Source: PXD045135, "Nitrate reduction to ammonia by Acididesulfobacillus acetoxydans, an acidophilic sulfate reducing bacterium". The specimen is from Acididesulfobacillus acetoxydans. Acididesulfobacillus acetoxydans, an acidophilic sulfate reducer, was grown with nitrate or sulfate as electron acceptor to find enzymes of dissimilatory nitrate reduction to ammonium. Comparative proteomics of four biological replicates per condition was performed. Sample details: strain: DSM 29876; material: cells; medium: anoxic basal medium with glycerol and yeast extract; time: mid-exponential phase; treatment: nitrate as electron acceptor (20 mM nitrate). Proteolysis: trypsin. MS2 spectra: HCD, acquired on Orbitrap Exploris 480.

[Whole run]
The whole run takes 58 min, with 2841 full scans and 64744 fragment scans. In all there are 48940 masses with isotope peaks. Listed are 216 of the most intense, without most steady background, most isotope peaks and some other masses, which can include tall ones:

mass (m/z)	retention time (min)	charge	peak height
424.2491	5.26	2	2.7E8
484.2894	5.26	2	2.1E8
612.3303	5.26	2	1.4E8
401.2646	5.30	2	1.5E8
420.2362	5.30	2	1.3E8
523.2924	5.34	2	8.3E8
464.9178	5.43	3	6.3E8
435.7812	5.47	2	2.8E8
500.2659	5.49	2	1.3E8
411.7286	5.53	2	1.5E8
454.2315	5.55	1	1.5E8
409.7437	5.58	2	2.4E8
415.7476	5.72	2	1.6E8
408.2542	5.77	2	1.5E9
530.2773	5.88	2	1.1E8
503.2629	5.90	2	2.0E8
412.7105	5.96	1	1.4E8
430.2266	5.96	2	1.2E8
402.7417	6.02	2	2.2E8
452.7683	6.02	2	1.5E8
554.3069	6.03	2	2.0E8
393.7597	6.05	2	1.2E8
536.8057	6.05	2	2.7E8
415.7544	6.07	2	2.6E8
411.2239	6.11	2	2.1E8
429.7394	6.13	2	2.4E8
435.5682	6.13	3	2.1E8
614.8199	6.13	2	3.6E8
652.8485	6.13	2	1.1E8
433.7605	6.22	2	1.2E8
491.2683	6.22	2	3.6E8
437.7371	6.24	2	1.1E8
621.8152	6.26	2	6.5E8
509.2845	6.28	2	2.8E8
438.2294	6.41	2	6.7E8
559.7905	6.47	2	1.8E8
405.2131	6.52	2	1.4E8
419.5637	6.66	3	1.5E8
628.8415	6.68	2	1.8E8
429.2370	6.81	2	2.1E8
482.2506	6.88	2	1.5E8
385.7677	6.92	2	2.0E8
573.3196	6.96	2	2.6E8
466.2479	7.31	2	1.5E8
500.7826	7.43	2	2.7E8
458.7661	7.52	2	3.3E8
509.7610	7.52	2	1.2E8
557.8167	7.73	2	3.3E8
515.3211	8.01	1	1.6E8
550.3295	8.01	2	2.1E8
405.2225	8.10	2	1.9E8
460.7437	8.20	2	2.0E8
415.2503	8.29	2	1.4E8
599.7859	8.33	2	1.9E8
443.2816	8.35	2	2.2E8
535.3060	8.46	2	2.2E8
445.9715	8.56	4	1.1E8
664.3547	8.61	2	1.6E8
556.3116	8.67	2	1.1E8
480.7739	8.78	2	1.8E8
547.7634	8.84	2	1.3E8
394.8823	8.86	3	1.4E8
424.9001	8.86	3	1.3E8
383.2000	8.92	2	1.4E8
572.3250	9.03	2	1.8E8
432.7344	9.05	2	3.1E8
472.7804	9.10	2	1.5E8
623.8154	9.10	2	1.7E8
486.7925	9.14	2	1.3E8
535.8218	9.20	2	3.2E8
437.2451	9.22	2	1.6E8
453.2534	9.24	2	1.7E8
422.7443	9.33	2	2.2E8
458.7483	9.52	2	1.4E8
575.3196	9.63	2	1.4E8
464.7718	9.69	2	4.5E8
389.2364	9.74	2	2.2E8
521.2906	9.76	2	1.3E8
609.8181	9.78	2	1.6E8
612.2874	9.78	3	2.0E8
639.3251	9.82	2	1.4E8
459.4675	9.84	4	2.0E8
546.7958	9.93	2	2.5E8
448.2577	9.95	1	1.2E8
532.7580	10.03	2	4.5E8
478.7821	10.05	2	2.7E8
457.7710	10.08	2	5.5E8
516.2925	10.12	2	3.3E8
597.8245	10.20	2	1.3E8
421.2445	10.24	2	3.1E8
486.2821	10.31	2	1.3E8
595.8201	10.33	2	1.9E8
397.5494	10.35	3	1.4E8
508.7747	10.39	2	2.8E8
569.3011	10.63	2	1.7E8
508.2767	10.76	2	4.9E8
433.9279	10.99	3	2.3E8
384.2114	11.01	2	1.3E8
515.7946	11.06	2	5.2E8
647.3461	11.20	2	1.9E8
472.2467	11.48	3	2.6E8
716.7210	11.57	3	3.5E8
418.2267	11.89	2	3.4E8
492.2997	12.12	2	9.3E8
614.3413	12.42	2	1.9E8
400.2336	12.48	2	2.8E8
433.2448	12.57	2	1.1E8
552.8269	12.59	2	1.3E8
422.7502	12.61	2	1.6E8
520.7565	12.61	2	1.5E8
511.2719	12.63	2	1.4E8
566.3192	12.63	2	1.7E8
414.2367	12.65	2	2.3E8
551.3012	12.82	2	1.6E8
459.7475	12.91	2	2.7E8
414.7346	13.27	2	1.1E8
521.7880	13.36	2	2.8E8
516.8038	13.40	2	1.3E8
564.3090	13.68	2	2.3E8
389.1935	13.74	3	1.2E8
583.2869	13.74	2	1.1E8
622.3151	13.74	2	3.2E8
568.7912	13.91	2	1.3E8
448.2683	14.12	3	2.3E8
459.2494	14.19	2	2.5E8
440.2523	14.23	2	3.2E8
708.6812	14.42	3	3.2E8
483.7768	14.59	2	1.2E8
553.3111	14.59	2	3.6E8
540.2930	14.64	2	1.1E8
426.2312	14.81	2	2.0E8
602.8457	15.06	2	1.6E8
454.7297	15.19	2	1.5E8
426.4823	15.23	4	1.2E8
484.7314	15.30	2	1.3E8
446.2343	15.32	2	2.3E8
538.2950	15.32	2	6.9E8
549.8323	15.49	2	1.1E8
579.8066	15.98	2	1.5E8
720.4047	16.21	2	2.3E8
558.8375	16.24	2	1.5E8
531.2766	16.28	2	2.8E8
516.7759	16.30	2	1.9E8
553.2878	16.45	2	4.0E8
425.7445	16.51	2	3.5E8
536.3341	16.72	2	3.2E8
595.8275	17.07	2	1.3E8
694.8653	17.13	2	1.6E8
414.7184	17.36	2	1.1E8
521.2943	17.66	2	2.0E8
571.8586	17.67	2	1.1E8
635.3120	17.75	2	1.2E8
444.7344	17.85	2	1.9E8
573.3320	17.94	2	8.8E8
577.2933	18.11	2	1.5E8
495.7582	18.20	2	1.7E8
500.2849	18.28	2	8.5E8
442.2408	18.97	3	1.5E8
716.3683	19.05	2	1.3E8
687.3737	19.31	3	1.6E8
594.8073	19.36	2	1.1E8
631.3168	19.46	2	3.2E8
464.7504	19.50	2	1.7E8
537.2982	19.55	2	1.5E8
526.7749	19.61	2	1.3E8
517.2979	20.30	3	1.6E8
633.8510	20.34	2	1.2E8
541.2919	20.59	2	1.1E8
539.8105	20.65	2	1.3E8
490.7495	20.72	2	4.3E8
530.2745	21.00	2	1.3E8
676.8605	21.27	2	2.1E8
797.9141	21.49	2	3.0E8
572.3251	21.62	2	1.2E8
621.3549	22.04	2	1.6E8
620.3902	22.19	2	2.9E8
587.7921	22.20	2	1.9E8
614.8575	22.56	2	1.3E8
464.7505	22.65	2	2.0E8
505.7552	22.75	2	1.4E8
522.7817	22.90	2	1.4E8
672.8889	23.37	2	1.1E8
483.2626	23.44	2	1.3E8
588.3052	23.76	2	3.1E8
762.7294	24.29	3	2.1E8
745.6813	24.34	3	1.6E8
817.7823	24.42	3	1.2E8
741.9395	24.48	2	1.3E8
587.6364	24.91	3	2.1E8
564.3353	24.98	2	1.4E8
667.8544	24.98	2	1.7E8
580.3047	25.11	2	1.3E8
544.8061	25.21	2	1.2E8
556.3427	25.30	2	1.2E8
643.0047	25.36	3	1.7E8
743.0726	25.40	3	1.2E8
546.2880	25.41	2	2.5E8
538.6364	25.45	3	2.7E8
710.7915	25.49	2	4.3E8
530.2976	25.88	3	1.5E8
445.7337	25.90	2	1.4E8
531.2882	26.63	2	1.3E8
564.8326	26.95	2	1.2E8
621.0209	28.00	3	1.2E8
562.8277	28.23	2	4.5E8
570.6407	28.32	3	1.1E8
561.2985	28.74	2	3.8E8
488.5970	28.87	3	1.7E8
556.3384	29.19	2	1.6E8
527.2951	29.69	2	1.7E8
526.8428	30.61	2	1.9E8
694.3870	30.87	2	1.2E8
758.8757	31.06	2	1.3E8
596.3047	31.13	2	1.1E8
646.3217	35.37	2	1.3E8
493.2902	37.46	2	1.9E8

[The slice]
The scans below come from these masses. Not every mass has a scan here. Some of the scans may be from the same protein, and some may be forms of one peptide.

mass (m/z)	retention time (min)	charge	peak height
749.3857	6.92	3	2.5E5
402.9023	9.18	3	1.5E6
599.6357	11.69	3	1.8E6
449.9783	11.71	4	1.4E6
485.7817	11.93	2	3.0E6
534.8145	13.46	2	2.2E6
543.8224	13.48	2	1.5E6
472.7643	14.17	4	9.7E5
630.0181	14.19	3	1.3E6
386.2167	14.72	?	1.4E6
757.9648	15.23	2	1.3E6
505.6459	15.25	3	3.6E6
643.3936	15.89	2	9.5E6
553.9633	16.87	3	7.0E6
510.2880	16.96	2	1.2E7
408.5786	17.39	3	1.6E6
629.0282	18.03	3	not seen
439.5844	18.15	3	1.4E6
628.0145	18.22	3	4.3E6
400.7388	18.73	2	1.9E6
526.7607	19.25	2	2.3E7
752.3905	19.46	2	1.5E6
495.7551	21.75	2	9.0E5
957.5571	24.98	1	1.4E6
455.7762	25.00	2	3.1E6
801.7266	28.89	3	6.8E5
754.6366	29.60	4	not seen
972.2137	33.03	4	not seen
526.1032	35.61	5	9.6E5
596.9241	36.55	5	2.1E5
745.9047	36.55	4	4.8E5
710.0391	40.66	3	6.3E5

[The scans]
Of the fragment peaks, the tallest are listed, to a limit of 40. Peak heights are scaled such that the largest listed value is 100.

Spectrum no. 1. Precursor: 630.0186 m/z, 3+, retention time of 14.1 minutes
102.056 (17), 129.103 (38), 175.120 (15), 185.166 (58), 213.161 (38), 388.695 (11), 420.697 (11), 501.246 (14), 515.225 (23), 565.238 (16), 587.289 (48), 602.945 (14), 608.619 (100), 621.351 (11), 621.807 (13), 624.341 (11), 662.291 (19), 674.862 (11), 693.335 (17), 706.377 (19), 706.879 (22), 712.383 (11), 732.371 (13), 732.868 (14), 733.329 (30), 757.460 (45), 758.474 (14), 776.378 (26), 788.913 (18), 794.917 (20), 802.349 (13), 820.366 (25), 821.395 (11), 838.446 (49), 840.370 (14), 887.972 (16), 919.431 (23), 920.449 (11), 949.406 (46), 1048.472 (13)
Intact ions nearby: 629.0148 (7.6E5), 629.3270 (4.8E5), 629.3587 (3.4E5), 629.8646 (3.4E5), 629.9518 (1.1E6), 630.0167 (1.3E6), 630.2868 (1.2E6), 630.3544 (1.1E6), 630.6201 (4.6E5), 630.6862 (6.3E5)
Matches:
1. IVVIDAGHGGPDPGAVGKTK: strong, 90%
Annotation:
y1-H2O	129.103
a2	185.166
b2	213.161
p-NH3^3	624.341
y15^2	674.862
y16^2	732.371
y16^2+i	732.868
y8	757.460
y17^2	788.913
y18^2	838.446
Likely co-fragmented peptide: RQDDFASEVM[Oxidation]KEM[Oxidation]NR (3+), giving y1 175.120, b4 515.225, b5 662.291, y5 693.335, b6 733.329, b7 820.366, y6 840.370, b8 949.406, b9 1048.472

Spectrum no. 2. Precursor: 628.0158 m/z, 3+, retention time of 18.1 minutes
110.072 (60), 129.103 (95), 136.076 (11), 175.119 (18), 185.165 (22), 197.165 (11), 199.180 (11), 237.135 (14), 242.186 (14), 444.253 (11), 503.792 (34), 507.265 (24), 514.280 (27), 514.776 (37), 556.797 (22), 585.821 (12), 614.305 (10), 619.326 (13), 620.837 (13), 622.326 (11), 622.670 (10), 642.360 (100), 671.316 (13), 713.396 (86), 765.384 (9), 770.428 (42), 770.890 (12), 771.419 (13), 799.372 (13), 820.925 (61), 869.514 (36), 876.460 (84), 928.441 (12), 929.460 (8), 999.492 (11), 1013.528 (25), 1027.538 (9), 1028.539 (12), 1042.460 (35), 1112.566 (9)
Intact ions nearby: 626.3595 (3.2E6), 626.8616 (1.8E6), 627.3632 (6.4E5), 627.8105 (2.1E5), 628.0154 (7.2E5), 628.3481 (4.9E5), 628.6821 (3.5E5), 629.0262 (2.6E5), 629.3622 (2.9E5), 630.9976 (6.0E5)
Matches:
1. KLTGALADVHYAPTPTAR: very strong, 99%
Annotation:
immonium H	110.072
immonium Y	136.076
y1	175.119
internal-VH	237.135
b2	242.186
y4	444.253
b10^2	503.792
y9^2	507.265
y10^2	556.797
y11^2	614.305
b12^2	620.837
p-NH3^3	622.326
y6	642.360
y7	713.396
b8	770.428
y16^2	820.925
b9	869.514
y8	876.460
y9	1013.528
y10	1112.566

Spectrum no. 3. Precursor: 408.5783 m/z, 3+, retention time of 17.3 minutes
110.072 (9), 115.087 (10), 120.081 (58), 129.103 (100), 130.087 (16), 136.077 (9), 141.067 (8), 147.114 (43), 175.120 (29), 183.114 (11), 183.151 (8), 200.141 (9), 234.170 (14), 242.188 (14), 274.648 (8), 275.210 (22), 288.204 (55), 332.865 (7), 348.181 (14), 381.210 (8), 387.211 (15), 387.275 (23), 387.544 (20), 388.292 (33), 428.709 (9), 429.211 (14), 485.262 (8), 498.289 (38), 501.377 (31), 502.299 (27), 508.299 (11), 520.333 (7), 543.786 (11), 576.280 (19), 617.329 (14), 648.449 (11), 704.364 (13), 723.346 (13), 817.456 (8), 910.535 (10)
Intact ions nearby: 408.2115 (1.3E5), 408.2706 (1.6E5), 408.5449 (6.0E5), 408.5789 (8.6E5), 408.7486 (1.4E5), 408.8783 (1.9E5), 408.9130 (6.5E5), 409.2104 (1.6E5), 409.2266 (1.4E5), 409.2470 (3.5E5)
Matches:
1. ANKDFFILKK: very strong, 98%
Annotation:
immonium F	120.081
y1-H2O	129.103
y1-NH3	130.087
y1	147.114
y2	275.210
y3	388.292
b4	429.211
y4	501.377
b5	576.280
y5	648.449
b6	723.346
y7	910.535

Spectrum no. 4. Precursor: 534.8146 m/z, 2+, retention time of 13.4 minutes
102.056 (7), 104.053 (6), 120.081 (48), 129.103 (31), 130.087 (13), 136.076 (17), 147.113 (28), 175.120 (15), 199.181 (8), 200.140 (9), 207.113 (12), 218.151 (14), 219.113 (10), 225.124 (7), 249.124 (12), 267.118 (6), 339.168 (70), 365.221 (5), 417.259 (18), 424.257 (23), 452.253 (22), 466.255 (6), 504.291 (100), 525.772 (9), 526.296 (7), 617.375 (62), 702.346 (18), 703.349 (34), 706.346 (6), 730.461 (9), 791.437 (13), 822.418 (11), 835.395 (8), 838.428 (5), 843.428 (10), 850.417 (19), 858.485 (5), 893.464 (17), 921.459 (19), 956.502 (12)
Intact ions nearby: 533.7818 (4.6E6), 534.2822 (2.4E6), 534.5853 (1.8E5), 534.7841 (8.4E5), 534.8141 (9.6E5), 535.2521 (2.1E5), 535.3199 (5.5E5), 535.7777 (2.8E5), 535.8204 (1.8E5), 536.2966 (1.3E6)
Matches:
1. [Glu->pyro-Glu]-ELNLISGGKR: moderate, 75%
2. other: very weak, 25%
Annotation:
immonium E	102.056
y1	175.120
b2-H2O	207.113
b2	225.124
b3	339.168
y4	417.259
a4	424.257
b4	452.253
y5	504.291
p-NH3^2	526.296
y6	617.375
y7	730.461

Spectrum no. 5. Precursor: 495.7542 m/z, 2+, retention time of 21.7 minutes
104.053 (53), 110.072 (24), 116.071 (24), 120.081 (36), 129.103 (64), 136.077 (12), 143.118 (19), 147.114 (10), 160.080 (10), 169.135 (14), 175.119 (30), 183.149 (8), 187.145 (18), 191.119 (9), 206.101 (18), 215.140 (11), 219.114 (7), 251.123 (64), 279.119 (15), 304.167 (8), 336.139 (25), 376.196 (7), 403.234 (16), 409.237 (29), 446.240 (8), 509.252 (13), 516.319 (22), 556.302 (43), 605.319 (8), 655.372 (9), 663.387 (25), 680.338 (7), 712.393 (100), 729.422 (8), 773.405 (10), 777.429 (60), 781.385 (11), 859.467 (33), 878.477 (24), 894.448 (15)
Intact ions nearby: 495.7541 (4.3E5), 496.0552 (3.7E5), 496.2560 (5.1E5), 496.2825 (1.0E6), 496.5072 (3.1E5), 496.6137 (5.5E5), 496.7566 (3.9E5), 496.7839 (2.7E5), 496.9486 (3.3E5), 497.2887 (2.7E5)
Matches:
1. MFGVFPHR: very strong, 99%
Annotation:
immonium M	104.053
immonium H	110.072
immonium F	120.081
y1	175.119
a2	251.123
b2	279.119
internal-FGV	304.167
b3	336.139
y3	409.237
y4	556.302
y5	655.372
y6	712.393
y7	859.467

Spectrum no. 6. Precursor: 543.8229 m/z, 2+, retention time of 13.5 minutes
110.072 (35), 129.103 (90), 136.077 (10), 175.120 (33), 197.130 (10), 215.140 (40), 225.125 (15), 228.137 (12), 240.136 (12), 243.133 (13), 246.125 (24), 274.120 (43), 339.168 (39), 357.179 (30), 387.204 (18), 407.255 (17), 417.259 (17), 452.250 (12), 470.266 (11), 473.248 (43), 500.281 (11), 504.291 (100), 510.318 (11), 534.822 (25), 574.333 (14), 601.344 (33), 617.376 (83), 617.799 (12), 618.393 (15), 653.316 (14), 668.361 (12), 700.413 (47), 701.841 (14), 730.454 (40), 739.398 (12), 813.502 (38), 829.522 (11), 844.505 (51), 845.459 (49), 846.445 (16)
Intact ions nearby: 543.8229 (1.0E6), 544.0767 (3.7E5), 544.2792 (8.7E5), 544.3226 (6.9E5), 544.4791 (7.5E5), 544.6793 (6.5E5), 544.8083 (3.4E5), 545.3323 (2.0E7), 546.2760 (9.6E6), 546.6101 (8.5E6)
Matches:
1. ELNLISGGKR: very strong, 99%
Annotation:
y1	175.120
a2	215.140
b2-H2O	225.125
internal-LN	228.137
b2	243.133
b3-H2O	339.168
b3	357.179
y4	417.259
b4-H2O	452.250
b4	470.266
y5	504.291
y6	617.376
y7	730.454
y8	844.505
Likely co-fragmented peptide: SWLVKPNSR (2+), giving b2 274.120, b3 387.204, y4 473.248, y5 601.344, y6 700.413, y7 813.502

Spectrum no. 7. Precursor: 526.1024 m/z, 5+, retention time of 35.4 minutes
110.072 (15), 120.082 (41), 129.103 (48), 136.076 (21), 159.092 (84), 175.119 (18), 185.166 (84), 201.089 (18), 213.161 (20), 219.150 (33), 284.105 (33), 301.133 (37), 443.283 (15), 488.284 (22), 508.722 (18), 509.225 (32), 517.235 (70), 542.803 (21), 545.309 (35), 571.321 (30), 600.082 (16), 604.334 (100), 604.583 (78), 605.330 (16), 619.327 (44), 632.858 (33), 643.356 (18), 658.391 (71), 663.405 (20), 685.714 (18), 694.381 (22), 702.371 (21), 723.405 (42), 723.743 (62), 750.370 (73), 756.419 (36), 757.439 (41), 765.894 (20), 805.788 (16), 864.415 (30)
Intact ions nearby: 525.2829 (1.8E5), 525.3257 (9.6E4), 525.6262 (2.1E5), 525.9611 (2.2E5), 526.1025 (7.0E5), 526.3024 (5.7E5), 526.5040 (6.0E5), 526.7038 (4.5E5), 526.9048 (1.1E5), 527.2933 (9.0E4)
Matches: no peptide assigned

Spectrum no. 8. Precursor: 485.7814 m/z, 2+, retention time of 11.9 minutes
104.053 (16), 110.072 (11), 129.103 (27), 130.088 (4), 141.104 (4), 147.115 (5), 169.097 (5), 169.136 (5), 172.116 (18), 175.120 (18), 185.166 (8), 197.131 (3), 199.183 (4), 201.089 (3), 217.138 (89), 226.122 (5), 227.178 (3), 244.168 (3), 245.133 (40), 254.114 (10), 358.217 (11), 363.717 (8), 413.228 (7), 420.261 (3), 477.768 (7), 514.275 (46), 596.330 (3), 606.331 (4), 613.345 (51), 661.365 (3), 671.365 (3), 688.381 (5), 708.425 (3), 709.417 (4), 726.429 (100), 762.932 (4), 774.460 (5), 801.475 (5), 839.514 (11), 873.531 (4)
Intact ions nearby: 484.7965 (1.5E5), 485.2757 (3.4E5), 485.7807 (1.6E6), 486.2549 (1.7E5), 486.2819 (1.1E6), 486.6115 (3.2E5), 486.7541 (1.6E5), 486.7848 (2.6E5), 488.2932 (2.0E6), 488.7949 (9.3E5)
Matches:
1. MILVTTHR: very strong, 99%
Annotation:
immonium M	104.053
immonium H	110.072
y1	175.120
internal-IL-CO	199.183
a2	217.138
internal-IL	227.178
b2	245.133
b3	358.217
y6^2	363.717
y3	413.228
y7^2	420.261
y4	514.275
y5	613.345
y6-H2O	708.425
y6	726.429
y7	839.514

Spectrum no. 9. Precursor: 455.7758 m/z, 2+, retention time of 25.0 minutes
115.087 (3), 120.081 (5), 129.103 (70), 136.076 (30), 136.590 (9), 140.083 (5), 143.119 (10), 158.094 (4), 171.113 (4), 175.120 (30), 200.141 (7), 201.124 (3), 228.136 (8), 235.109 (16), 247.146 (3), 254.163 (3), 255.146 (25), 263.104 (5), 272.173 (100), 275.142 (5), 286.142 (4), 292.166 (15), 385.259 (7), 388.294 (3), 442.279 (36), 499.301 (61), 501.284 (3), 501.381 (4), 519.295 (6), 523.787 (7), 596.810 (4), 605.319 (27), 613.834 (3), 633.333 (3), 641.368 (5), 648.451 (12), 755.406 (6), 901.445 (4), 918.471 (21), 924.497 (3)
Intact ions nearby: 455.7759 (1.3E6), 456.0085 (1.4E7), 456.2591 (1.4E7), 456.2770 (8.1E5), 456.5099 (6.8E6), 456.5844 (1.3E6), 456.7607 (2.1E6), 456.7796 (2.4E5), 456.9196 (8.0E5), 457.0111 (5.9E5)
Against scan 3, this peptide measures about 313.18 Da lighter. The peaks in common include scan 3's y3, y4 and y5. Moved by the same mass: scan 3's b5 to 263.104 (b2 here).
Matches:
1. DFFILKK: strong, 90%
Annotation:
immonium F	120.081
y1-H2O	129.103
a2	235.109
b2	263.104
y3	388.294
y4	501.381
y5	648.451
Likely co-fragmented peptide: YKYNKLNLGDIGGIPR (4+), giving y1 175.120, y2 272.173, b2 292.166, y3 385.259, y4 442.279, y5 499.301, b7 924.497

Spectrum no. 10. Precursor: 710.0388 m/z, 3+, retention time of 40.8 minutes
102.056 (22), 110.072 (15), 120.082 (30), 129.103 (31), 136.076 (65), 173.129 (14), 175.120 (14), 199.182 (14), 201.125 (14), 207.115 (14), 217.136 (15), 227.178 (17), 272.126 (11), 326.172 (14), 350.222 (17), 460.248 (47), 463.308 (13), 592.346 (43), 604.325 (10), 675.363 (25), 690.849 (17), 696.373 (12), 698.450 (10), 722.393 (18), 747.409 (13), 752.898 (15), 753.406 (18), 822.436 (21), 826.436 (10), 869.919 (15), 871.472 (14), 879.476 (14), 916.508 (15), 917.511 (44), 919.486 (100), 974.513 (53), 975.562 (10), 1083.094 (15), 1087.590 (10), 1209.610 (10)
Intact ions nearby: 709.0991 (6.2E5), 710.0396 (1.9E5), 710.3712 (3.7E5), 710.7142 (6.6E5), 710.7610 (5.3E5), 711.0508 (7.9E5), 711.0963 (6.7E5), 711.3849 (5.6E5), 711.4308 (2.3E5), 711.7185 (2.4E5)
Matches:
1. VHLIEPLDYEPFANLMAR: very strong, 99%
Annotation:
immonium E	102.056
immonium H	110.072
immonium F	120.082
immonium Y	136.076
y1	175.120
internal-LI-CO	199.182
internal-LI	227.178
internal-PLD	326.172
b3	350.222
y8^2	460.248
b4	463.308
b5	592.346
y5	604.325
y6	675.363
y7	822.436
b8	917.511
y8	919.486
b10	1209.610

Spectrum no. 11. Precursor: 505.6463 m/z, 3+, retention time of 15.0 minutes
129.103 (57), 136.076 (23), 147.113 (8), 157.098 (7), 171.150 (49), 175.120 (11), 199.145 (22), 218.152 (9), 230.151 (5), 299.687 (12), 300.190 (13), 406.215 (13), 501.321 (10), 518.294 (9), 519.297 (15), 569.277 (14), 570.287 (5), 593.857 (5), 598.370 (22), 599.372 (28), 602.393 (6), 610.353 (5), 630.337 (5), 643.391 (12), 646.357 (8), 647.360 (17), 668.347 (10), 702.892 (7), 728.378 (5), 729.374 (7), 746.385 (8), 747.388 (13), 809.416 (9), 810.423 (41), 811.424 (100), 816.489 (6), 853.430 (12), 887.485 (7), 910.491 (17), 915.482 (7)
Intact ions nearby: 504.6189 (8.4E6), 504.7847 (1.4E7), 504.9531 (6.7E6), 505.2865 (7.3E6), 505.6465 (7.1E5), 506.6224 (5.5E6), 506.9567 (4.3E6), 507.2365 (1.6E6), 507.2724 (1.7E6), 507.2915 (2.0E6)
Matches:
1. TKVLEKDVTLAVAK: strong, 90%
Annotation:
y1-H2O	129.103
y1	147.113
y2	218.152
b2	230.151
y3-NH3	300.190
y11^2	593.857
y6	602.393
y12^2	643.391
y8	816.489
Likely co-fragmented peptide: GVNAVYGMAK (2+), giving b2 157.098, y4 406.215, y5 569.277, y6 668.347, y8 853.430

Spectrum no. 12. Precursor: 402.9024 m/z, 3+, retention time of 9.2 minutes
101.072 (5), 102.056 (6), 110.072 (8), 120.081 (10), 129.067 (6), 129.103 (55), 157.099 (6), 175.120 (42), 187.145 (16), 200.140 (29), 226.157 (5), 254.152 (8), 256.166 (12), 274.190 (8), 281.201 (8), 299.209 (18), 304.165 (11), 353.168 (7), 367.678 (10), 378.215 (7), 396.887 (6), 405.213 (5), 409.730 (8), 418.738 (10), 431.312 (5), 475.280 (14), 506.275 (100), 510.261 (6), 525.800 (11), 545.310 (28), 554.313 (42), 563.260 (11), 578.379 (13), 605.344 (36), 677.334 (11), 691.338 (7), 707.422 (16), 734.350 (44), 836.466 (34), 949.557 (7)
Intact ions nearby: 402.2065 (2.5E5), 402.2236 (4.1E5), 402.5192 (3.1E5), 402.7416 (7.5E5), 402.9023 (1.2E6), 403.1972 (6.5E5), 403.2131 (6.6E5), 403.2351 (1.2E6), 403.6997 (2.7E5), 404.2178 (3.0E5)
Matches:
1. VGTIEEFKKR: very strong, 99%
Annotation:
immonium E	102.056
immonium F	120.081
a2	129.103
b2	157.099
y1	175.120
internal-EFK	405.213
y6-H2O^2	409.730
y6^2	418.738
y3	431.312
y7^2	475.280
y8^2	525.800
y9-H2O^2	545.310
y9^2	554.313
y4	578.379
y5	707.422
y6	836.466
y7	949.557

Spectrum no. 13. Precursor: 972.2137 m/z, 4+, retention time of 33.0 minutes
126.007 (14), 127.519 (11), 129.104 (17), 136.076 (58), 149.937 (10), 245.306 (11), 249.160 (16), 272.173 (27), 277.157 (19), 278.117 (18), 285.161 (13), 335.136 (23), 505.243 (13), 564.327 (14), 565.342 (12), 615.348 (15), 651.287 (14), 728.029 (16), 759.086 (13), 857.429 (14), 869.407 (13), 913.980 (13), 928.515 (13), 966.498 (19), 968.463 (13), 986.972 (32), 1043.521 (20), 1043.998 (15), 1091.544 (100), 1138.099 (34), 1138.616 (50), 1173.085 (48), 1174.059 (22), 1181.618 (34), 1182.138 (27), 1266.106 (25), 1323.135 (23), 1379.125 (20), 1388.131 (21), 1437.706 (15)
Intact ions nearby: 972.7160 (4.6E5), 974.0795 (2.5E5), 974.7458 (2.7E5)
Matches:
1. YNGVAYSASTVENGQYPIYAFEHMYTKGEPTGNVK: weak, 60%
2. other: weak, 40%
Annotation:
y1-H2O	129.104
immonium Y	136.076
b2	278.117
b3	335.136
b5	505.243
y6	615.348
b6-NH3	651.287
y19^3	728.029
y19^2	1091.544
y20^2	1173.085

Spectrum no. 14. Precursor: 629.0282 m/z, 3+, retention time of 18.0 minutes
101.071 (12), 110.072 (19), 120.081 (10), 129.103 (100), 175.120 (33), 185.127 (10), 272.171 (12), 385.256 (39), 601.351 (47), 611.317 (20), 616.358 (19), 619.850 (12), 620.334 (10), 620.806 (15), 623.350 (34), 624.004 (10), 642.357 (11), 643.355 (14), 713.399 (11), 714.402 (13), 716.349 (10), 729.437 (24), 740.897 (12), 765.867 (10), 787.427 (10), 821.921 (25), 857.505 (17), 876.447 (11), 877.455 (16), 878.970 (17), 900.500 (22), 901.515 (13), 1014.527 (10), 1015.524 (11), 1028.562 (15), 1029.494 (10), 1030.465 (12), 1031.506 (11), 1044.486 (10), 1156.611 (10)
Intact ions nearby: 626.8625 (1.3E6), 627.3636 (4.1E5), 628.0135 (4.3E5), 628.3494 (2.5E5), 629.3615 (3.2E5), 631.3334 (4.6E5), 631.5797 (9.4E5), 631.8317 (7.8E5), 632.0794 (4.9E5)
Matches:
1. RLQAFIQQGGGKPVMVR: strong, 90%
Annotation:
immonium Q	101.071
immonium F	120.081
y1	175.120
y5	601.351
b5	616.358
p-NH3^3	623.350
b6	729.437
b7	857.505
y9	900.500
y10	1028.562
b11	1156.611

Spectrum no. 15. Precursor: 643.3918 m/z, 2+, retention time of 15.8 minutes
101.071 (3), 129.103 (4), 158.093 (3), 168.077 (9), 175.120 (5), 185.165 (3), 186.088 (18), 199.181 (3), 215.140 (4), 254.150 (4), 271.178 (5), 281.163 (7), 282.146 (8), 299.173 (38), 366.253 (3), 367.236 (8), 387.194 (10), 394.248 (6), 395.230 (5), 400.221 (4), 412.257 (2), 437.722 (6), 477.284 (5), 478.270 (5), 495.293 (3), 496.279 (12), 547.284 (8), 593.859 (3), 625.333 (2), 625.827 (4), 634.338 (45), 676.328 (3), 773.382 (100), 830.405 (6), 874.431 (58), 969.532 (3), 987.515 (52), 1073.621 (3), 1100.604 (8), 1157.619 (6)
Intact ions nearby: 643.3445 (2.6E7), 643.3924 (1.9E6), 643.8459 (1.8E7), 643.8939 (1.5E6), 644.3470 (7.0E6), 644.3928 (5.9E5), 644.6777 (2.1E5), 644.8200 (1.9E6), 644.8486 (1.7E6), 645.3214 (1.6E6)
Matches:
1. VLEKDVTLAVAK: weak, 60%
2. other: weak, 40%
Annotation:
y1-H2O	129.103
a2	185.165
y11^2	593.859
y10	1073.621
Likely co-fragmented peptide: QGIITPETAAER (2+), giving y1 175.120, b2 186.088, b3 299.173, b4 412.257, y5 547.284, y6 676.328, y7 773.382, y8 874.431, y9 987.515, y11 1157.619

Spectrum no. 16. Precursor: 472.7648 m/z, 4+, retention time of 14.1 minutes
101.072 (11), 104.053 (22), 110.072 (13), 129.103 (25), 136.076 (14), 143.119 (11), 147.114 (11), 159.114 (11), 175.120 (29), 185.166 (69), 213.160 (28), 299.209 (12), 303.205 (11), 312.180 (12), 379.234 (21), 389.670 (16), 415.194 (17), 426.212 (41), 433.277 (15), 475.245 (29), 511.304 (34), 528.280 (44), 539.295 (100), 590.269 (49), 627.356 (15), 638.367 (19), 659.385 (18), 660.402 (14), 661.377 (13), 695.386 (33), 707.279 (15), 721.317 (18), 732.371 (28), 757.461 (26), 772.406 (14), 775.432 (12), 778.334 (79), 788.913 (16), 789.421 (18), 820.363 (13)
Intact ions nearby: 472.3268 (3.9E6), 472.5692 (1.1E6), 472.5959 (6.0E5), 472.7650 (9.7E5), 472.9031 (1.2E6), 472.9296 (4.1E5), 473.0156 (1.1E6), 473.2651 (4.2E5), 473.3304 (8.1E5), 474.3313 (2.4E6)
The same neutral mass as scan 1, in a different charge state and at about the same time. The peaks in common include scan 1's b2, y8, y16^2 and y17^2.
Matches:
1. IVVIDAGHGGPDPGAVGKTK: strong, 90%
Annotation:
immonium H	110.072
y1-H2O	129.103
y1	147.114
a2	185.166
b2	213.160
y8^2	379.234
y4	433.277
y7	660.402
y16^2	732.371
y8	757.461
y17^2	788.913
y17^2+i	789.421
Likely co-fragmented peptide: RPDGIVGMDYHR (3+), giving y1 175.120, y2 312.180, b4 426.212, y3 475.245, b5 539.295, y4 590.269, b6 638.367, b7 695.386, y5 721.317, y6 778.334

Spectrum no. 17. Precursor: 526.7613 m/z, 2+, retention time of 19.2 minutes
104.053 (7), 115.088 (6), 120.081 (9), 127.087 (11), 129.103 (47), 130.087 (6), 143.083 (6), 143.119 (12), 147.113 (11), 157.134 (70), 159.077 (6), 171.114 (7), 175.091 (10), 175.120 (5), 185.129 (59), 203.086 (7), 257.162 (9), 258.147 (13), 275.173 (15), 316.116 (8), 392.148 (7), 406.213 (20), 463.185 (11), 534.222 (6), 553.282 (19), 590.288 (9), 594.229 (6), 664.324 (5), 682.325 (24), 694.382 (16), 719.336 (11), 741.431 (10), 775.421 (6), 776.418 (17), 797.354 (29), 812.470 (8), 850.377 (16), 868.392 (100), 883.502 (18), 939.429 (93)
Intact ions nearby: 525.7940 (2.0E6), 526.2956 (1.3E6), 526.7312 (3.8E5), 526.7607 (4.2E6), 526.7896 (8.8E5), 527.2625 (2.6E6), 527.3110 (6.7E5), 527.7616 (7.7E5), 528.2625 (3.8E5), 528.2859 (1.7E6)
Matches:
1. IAADEFMQK: very strong, 99%
Annotation:
immonium M	104.053
internal-AA-CO	115.088
immonium F	120.081
y1-H2O	129.103
y1-NH3	130.087
internal-AA	143.083
y1	147.113
a2	157.134
b2	185.129
y2-H2O	257.162
y2-NH3	258.147
y2	275.173
internal-ADE	316.116
internal-DEF	392.148
y3	406.213
internal-ADEF	463.185
y4	553.282
y5	682.325
y6	797.354
y7-H2O	850.377
y7	868.392
y8	939.429

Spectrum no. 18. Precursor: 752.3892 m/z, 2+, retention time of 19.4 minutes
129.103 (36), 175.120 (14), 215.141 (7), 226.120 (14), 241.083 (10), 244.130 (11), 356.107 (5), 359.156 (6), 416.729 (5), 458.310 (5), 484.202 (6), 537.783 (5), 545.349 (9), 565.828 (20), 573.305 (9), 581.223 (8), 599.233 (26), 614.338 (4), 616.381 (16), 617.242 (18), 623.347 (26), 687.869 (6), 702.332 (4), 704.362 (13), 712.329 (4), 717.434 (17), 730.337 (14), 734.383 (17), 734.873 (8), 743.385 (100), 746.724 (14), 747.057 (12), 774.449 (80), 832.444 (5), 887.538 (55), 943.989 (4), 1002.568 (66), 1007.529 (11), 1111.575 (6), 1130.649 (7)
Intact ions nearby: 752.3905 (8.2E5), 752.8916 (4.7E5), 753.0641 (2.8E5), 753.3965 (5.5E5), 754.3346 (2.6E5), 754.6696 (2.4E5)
Matches:
1. EEDKDLGTASGLLR: very strong, 99%
Annotation:
y1	175.120
b2-H2O	241.083
internal-DK	244.130
b3-H2O	356.107
internal-DKD	359.156
y4	458.310
b4-H2O	484.202
y5	545.349
y11^2	565.828
b5-H2O	599.233
y12-H2O^2	614.338
y6	616.381
b5	617.242
y12^2	623.347
y13^2	687.869
a6	702.332
b6-H2O	712.329
y7	717.434
b6	730.337
p-H2O^2	743.385
y8	774.449
y9	887.538
y10	1002.568
y11	1130.649

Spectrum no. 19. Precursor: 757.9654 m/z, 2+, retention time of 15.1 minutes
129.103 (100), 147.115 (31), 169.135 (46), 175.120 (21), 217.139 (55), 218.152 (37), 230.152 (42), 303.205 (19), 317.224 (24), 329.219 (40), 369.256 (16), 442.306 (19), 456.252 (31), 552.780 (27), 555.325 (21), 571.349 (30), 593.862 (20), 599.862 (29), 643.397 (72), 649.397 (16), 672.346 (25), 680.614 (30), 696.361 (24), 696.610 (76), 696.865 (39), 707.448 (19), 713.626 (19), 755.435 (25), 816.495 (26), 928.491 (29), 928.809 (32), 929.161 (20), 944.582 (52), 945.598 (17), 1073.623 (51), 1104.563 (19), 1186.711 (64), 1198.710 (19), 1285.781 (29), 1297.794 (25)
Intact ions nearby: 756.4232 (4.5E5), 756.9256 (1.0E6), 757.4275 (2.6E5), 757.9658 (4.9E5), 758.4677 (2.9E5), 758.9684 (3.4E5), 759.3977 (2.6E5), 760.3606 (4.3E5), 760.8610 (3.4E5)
Same neutral mass as scan 11, in a different charge state and at about the same time. Shared peaks include that scan's b2, y1, y2, y8, y11^2 and y12^2.
Matches:
1. TKVLEKDVTLAVAK: very strong, 99%
Annotation:
y1-H2O	129.103
y1	147.115
y2	218.152
b2	230.152
y3	317.224
b3	329.219
b4	442.306
b10-H2O^2	555.325
b5	571.349
y11^2	593.862
b11^2	599.862
y12^2	643.397
b12^2	649.397
y13^2	707.448
y8	816.495
y9	944.582
y10	1073.623
y11	1186.711
b11	1198.710
y12	1285.781
b12	1297.794

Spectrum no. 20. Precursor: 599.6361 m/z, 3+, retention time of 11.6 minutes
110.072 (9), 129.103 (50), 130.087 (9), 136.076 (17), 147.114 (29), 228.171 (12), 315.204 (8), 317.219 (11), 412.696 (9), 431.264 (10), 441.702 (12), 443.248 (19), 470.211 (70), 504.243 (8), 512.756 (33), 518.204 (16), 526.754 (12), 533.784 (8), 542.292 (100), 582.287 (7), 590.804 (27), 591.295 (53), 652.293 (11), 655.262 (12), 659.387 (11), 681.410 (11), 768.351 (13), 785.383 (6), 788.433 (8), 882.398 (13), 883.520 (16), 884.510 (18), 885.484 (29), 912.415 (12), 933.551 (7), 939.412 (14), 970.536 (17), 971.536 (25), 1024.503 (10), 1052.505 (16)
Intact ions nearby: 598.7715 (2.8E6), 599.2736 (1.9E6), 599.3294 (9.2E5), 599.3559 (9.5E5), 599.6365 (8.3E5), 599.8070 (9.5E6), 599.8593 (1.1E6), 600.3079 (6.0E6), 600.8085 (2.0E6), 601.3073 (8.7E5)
Matches:
1. TGDKYSPYPEEINRK: strong, 90%
Annotation:
y1-H2O	129.103
y1-NH3	130.087
immonium Y	136.076
y1	147.114
y7^2	443.248
b6	652.293
y5	659.387
y6	788.433
y7	885.484
b8	912.415
Likely co-fragmented peptide: DMRDHLNGIK (2+), giving y3 317.219, y4 431.264, b4 518.204, b5 655.262, y6 681.410, b6 768.351, b7 882.398, b8 939.412, b9 1052.505

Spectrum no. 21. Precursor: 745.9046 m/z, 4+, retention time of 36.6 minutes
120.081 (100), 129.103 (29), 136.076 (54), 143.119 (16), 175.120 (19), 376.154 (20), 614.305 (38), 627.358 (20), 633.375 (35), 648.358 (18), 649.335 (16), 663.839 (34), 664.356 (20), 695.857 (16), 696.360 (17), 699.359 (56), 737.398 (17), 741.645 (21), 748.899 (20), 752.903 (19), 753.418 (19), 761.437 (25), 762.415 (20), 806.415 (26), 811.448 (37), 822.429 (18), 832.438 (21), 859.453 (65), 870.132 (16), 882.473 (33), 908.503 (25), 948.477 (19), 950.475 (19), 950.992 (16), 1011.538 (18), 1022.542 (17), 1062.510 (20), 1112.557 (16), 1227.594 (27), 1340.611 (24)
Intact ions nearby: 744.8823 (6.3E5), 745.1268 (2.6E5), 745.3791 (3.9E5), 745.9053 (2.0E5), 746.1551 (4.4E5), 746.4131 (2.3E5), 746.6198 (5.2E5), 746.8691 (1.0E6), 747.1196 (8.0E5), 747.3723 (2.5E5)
Matches:
1. GTTLIHNAAREPEIVDLQNFLNKMGAK: strong, 90%
Annotation:
immonium F	120.081
y1-H2O	129.103
y6	648.358
y17^3	649.335
b13^2	695.857
b13^2+i	696.360
b7	737.398
p-NH3^4	741.645
y7	761.437
y22^3	832.438
b16^2	859.453
y23^3	870.132
y8	908.503
y9	1022.542
Likely co-fragmented peptide: KYLEDLGENYDFVAVDTEAGLEHISR (4+), giving y1 175.120, y7 811.448, b8 948.477, b9 1062.510, y11 1227.594, b11 1340.611

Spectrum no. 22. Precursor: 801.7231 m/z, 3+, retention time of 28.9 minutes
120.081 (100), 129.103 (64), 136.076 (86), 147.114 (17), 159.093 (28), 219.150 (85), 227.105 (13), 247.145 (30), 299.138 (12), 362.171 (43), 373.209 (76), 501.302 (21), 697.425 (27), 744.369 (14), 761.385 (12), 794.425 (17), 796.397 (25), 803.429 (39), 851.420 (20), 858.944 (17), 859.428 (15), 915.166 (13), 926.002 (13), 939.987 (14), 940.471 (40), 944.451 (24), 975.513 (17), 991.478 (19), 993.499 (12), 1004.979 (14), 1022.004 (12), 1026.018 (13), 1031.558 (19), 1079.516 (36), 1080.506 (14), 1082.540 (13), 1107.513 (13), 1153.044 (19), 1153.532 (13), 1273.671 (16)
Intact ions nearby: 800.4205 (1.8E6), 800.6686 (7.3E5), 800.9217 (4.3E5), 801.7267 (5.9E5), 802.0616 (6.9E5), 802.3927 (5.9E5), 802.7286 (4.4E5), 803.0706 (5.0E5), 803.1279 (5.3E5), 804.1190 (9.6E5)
Matches:
1. VFDYYEEALNQGYNPVKPEK: strong, 90%
Annotation:
immonium F	120.081
y1-H2O	129.103
immonium Y	136.076
y1	147.114
a2	219.150
internal-PE	227.105
b2	247.145
b3	362.171
y3	373.209
y4	501.302
y6	697.425
y7-NH3	794.425
y9	1031.558
y11	1273.671

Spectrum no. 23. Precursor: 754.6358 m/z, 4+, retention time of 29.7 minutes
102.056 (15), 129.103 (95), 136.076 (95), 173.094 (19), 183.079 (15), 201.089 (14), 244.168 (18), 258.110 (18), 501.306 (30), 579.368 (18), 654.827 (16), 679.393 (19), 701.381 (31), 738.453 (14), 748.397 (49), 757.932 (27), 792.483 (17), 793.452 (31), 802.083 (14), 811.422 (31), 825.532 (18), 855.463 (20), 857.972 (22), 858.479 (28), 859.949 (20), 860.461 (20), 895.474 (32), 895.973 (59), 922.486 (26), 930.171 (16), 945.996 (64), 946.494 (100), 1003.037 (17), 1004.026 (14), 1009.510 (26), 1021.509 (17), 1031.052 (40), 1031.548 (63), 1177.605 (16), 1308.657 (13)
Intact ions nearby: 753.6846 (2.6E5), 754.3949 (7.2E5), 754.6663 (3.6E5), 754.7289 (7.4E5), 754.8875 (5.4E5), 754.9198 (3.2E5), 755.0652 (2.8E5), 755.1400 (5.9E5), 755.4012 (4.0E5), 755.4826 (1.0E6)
Matches:
1. LQDKVFDYYEEALNQGYNPVKPEKK: strong, 90%
Annotation:
immonium E	102.056
y1-H2O	129.103
immonium Y	136.076
y4	501.306
y12^2	701.381
y13^2	757.932
y14^2	793.452
y20^3	811.422
y7	825.532
y15^2	857.972
y15^2+i	858.479
y16^2	922.486
y17^2	1004.026
b8	1009.510

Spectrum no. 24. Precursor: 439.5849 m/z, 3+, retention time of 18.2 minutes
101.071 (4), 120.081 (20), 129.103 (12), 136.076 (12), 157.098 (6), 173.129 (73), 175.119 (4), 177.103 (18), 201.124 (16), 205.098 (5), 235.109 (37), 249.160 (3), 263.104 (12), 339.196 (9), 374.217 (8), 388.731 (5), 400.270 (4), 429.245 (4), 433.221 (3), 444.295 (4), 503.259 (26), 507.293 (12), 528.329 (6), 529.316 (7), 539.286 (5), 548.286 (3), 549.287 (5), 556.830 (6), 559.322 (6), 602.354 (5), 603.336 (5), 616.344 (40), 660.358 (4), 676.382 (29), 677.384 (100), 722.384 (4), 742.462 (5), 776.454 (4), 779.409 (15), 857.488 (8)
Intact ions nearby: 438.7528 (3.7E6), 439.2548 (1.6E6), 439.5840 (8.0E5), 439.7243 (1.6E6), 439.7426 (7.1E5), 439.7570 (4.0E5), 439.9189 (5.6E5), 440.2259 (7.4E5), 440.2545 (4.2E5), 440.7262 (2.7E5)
Matches:
1. RM[Oxidation]GARIRVEGR: strong, 90%
Annotation:
y1	175.119
b7^2	429.245
y9^2	507.293
y5	616.344
b7	857.488

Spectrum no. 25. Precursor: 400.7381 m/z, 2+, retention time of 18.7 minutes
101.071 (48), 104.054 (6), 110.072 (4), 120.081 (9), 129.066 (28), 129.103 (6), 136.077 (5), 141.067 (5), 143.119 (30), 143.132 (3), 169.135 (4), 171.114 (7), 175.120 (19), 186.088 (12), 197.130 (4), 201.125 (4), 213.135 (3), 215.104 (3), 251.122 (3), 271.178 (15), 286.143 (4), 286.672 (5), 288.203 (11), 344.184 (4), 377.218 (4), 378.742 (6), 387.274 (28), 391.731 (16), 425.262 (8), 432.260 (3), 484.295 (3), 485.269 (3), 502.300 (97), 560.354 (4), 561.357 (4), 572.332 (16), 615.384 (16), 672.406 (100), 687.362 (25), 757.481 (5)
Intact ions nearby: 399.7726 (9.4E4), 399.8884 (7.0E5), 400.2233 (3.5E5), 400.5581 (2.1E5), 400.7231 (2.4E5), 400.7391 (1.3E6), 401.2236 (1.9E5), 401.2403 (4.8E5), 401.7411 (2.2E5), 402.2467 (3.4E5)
Matches:
1. GAGLDVLR: very strong, 99%
Annotation:
a2	101.071
b2	129.066
internal-GL-CO	143.119
internal-GL	171.114
y1	175.120
b3	186.088
internal-DV	215.104
y2-NH3	271.178
internal-GLD	286.143
y2	288.203
y3	387.274
p-H2O^2	391.731
y4-H2O	484.295
y4-NH3	485.269
y4	502.300
y5	615.384
y6	672.406

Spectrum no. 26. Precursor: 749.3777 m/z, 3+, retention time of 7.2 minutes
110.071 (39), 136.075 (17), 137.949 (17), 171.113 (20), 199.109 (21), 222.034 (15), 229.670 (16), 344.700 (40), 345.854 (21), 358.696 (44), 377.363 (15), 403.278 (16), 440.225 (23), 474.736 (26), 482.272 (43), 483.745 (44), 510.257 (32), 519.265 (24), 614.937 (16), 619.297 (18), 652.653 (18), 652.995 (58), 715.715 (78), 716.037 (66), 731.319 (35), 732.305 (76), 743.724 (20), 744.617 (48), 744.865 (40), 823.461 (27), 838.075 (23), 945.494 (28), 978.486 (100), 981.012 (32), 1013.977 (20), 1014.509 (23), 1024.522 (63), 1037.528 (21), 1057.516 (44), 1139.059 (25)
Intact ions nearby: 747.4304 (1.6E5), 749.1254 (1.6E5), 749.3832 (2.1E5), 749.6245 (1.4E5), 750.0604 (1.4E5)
Matches: unidentified

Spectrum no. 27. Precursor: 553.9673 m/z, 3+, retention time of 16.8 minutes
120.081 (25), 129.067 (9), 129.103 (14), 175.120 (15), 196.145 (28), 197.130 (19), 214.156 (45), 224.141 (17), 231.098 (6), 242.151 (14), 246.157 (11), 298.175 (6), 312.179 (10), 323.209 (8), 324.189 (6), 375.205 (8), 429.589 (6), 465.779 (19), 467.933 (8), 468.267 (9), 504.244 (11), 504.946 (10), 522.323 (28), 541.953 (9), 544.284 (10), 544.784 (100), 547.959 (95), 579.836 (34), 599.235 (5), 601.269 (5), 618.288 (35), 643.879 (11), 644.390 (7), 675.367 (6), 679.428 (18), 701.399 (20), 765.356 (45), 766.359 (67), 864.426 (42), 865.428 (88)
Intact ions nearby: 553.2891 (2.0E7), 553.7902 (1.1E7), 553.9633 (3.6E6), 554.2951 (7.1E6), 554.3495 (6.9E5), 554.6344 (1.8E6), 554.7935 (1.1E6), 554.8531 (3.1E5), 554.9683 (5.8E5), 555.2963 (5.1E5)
Relative to scan 18, the neutral mass is about 156.12 Da heavier. Shared peaks include scan 18's y1. Shifted by that mass, divided by the ion's charge: scan 18's y11^2 to 643.879 (y12^2 here), y12^2 to 701.399 (y13^2 here).
Matches:
1. EEDKDLGTASGLLRR: strong, 90%
Annotation:
y1	175.120
a2	231.098
y12^3	429.589
y9^2	465.779
y13^3	467.933
y13^3+i	468.267
y10^2	522.323
p-H2O^3	547.959
y11^2	579.836
b5-H2O	599.235
y12^2	643.879
y13^2	701.399
Likely co-fragmented peptide: QIVFNEEAR (2+), giving b2 242.151, y2 246.157, y4 504.244, y5 618.288, y6 765.356, y7 864.426

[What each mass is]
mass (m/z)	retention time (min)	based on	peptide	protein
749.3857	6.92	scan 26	unknown	-
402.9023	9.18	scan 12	VGTIEEFKKR	TIGR02677 family protein (A0A8S0W367)
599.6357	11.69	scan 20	TGDKYSPYPEEINRK	UDP-N-acetylglucosamine 2-epimerase (non-hydrolyzing) (A0A8S0XAE5)
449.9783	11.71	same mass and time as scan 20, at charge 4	TGDKYSPYPEEINRK	UDP-N-acetylglucosamine 2-epimerase (non-hydrolyzing) (A0A8S0XAE5)
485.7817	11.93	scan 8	MILVTTHR	UDP-N-acetylglucosamine 2-epimerase (non-hydrolyzing) (A0A8S0XAE5)
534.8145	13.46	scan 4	[Glu->pyro-Glu]-ELNLISGGKR (uncertain)	N-acetylmuramoyl-L-alanine amidase (A0A8S0W6V9), if the peptide is right
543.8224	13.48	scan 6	ELNLISGGKR	N-acetylmuramoyl-L-alanine amidase (A0A8S0W6V9)
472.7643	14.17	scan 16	IVVIDAGHGGPDPGAVGKTK	N-acetylmuramoyl-L-alanine amidase (A0A8S0W6V9)
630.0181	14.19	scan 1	IVVIDAGHGGPDPGAVGKTK	N-acetylmuramoyl-L-alanine amidase (A0A8S0W6V9)
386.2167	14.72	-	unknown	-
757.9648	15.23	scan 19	TKVLEKDVTLAVAK	N-acetylmuramoyl-L-alanine amidase (A0A8S0W6V9)
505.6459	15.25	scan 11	TKVLEKDVTLAVAK	N-acetylmuramoyl-L-alanine amidase (A0A8S0W6V9)
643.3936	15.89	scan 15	VLEKDVTLAVAK (uncertain)	N-acetylmuramoyl-L-alanine amidase (A0A8S0W6V9), if the peptide is right
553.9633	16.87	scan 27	EEDKDLGTASGLLRR	N-acetylmuramoyl-L-alanine amidase (A0A8S0W6V9)
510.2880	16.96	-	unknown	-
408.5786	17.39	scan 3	ANKDFFILKK	N-acetylmuramoyl-L-alanine amidase (A0A8S0W6V9)
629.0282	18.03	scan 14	RLQAFIQQGGGKPVMVR	N-acetylmuramoyl-L-alanine amidase (A0A8S0W6V9)
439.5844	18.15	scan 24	RM[Oxidation]GARIRVEGR	murA
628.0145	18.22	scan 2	KLTGALADVHYAPTPTAR	UDP-N-acetylglucosamine 2-epimerase (non-hydrolyzing) (A0A8S0XAE5)
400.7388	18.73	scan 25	GAGLDVLR	murA
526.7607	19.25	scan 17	IAADEFMQK	Phosphate-binding protein (A0A8S0VW57)
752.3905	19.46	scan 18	EEDKDLGTASGLLR	N-acetylmuramoyl-L-alanine amidase (A0A8S0W6V9)
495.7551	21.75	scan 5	MFGVFPHR	metAA
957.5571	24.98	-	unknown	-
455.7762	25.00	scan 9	DFFILKK	N-acetylmuramoyl-L-alanine amidase (A0A8S0W6V9)
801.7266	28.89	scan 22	VFDYYEEALNQGYNPVKPEK	Uncharacterized protein (A0A8S0Y0J5)
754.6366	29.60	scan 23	LQDKVFDYYEEALNQGYNPVKPEKK	Uncharacterized protein (A0A8S0Y0J5)
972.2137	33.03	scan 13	YNGVAYSASTVENGQYPIYAFEHMYTKGEPTGNVK (uncertain)	Phosphate-binding protein (A0A8S0VW57), if the peptide is right
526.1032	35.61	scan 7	unknown	-
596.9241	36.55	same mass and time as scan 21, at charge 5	GTTLIHNAAREPEIVDLQNFLNKMGAK	murA
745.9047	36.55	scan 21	GTTLIHNAAREPEIVDLQNFLNKMGAK	murA
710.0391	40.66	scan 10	VHLIEPLDYEPFANLMAR	UDP-N-acetylglucosamine 2-epimerase (non-hydrolyzing) (A0A8S0XAE5)

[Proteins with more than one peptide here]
- Scans 1, 3, 6, 9, 11, 14, 16, 18, 19 and 27: 8 peptides of N-acetylmuramoyl-L-alanine amidase (DEACI_0841, A0A8S0W6V9). These scans cover residues 45-108, 165-174 and 178-187 of its 241 residues. Scans 4 and 15 may belong here too.
- Scans 2, 8, 10 and 20: 4 peptides of UDP-N-acetylglucosamine 2-epimerase (non-hydrolyzing) (DEACI_0363, A0A8S0XAE5). These scans cover residues 126-157, 208-215 and 266-283 of its 381 residues.
- Scans 21, 24 and 25: 3 peptides of UDP-N-acetylglucosamine 1-carboxyvinyltransferase (murA, A0A8S0Y4E0). These scans cover residues 180-206, 209-216 and 341-351 of its 419 residues.
- Scans 22 and 23: 2 peptides of Uncharacterized protein (DEACI_4030, A0A8S0Y0J5). These scans cover residues 100-124 of its 124 residues.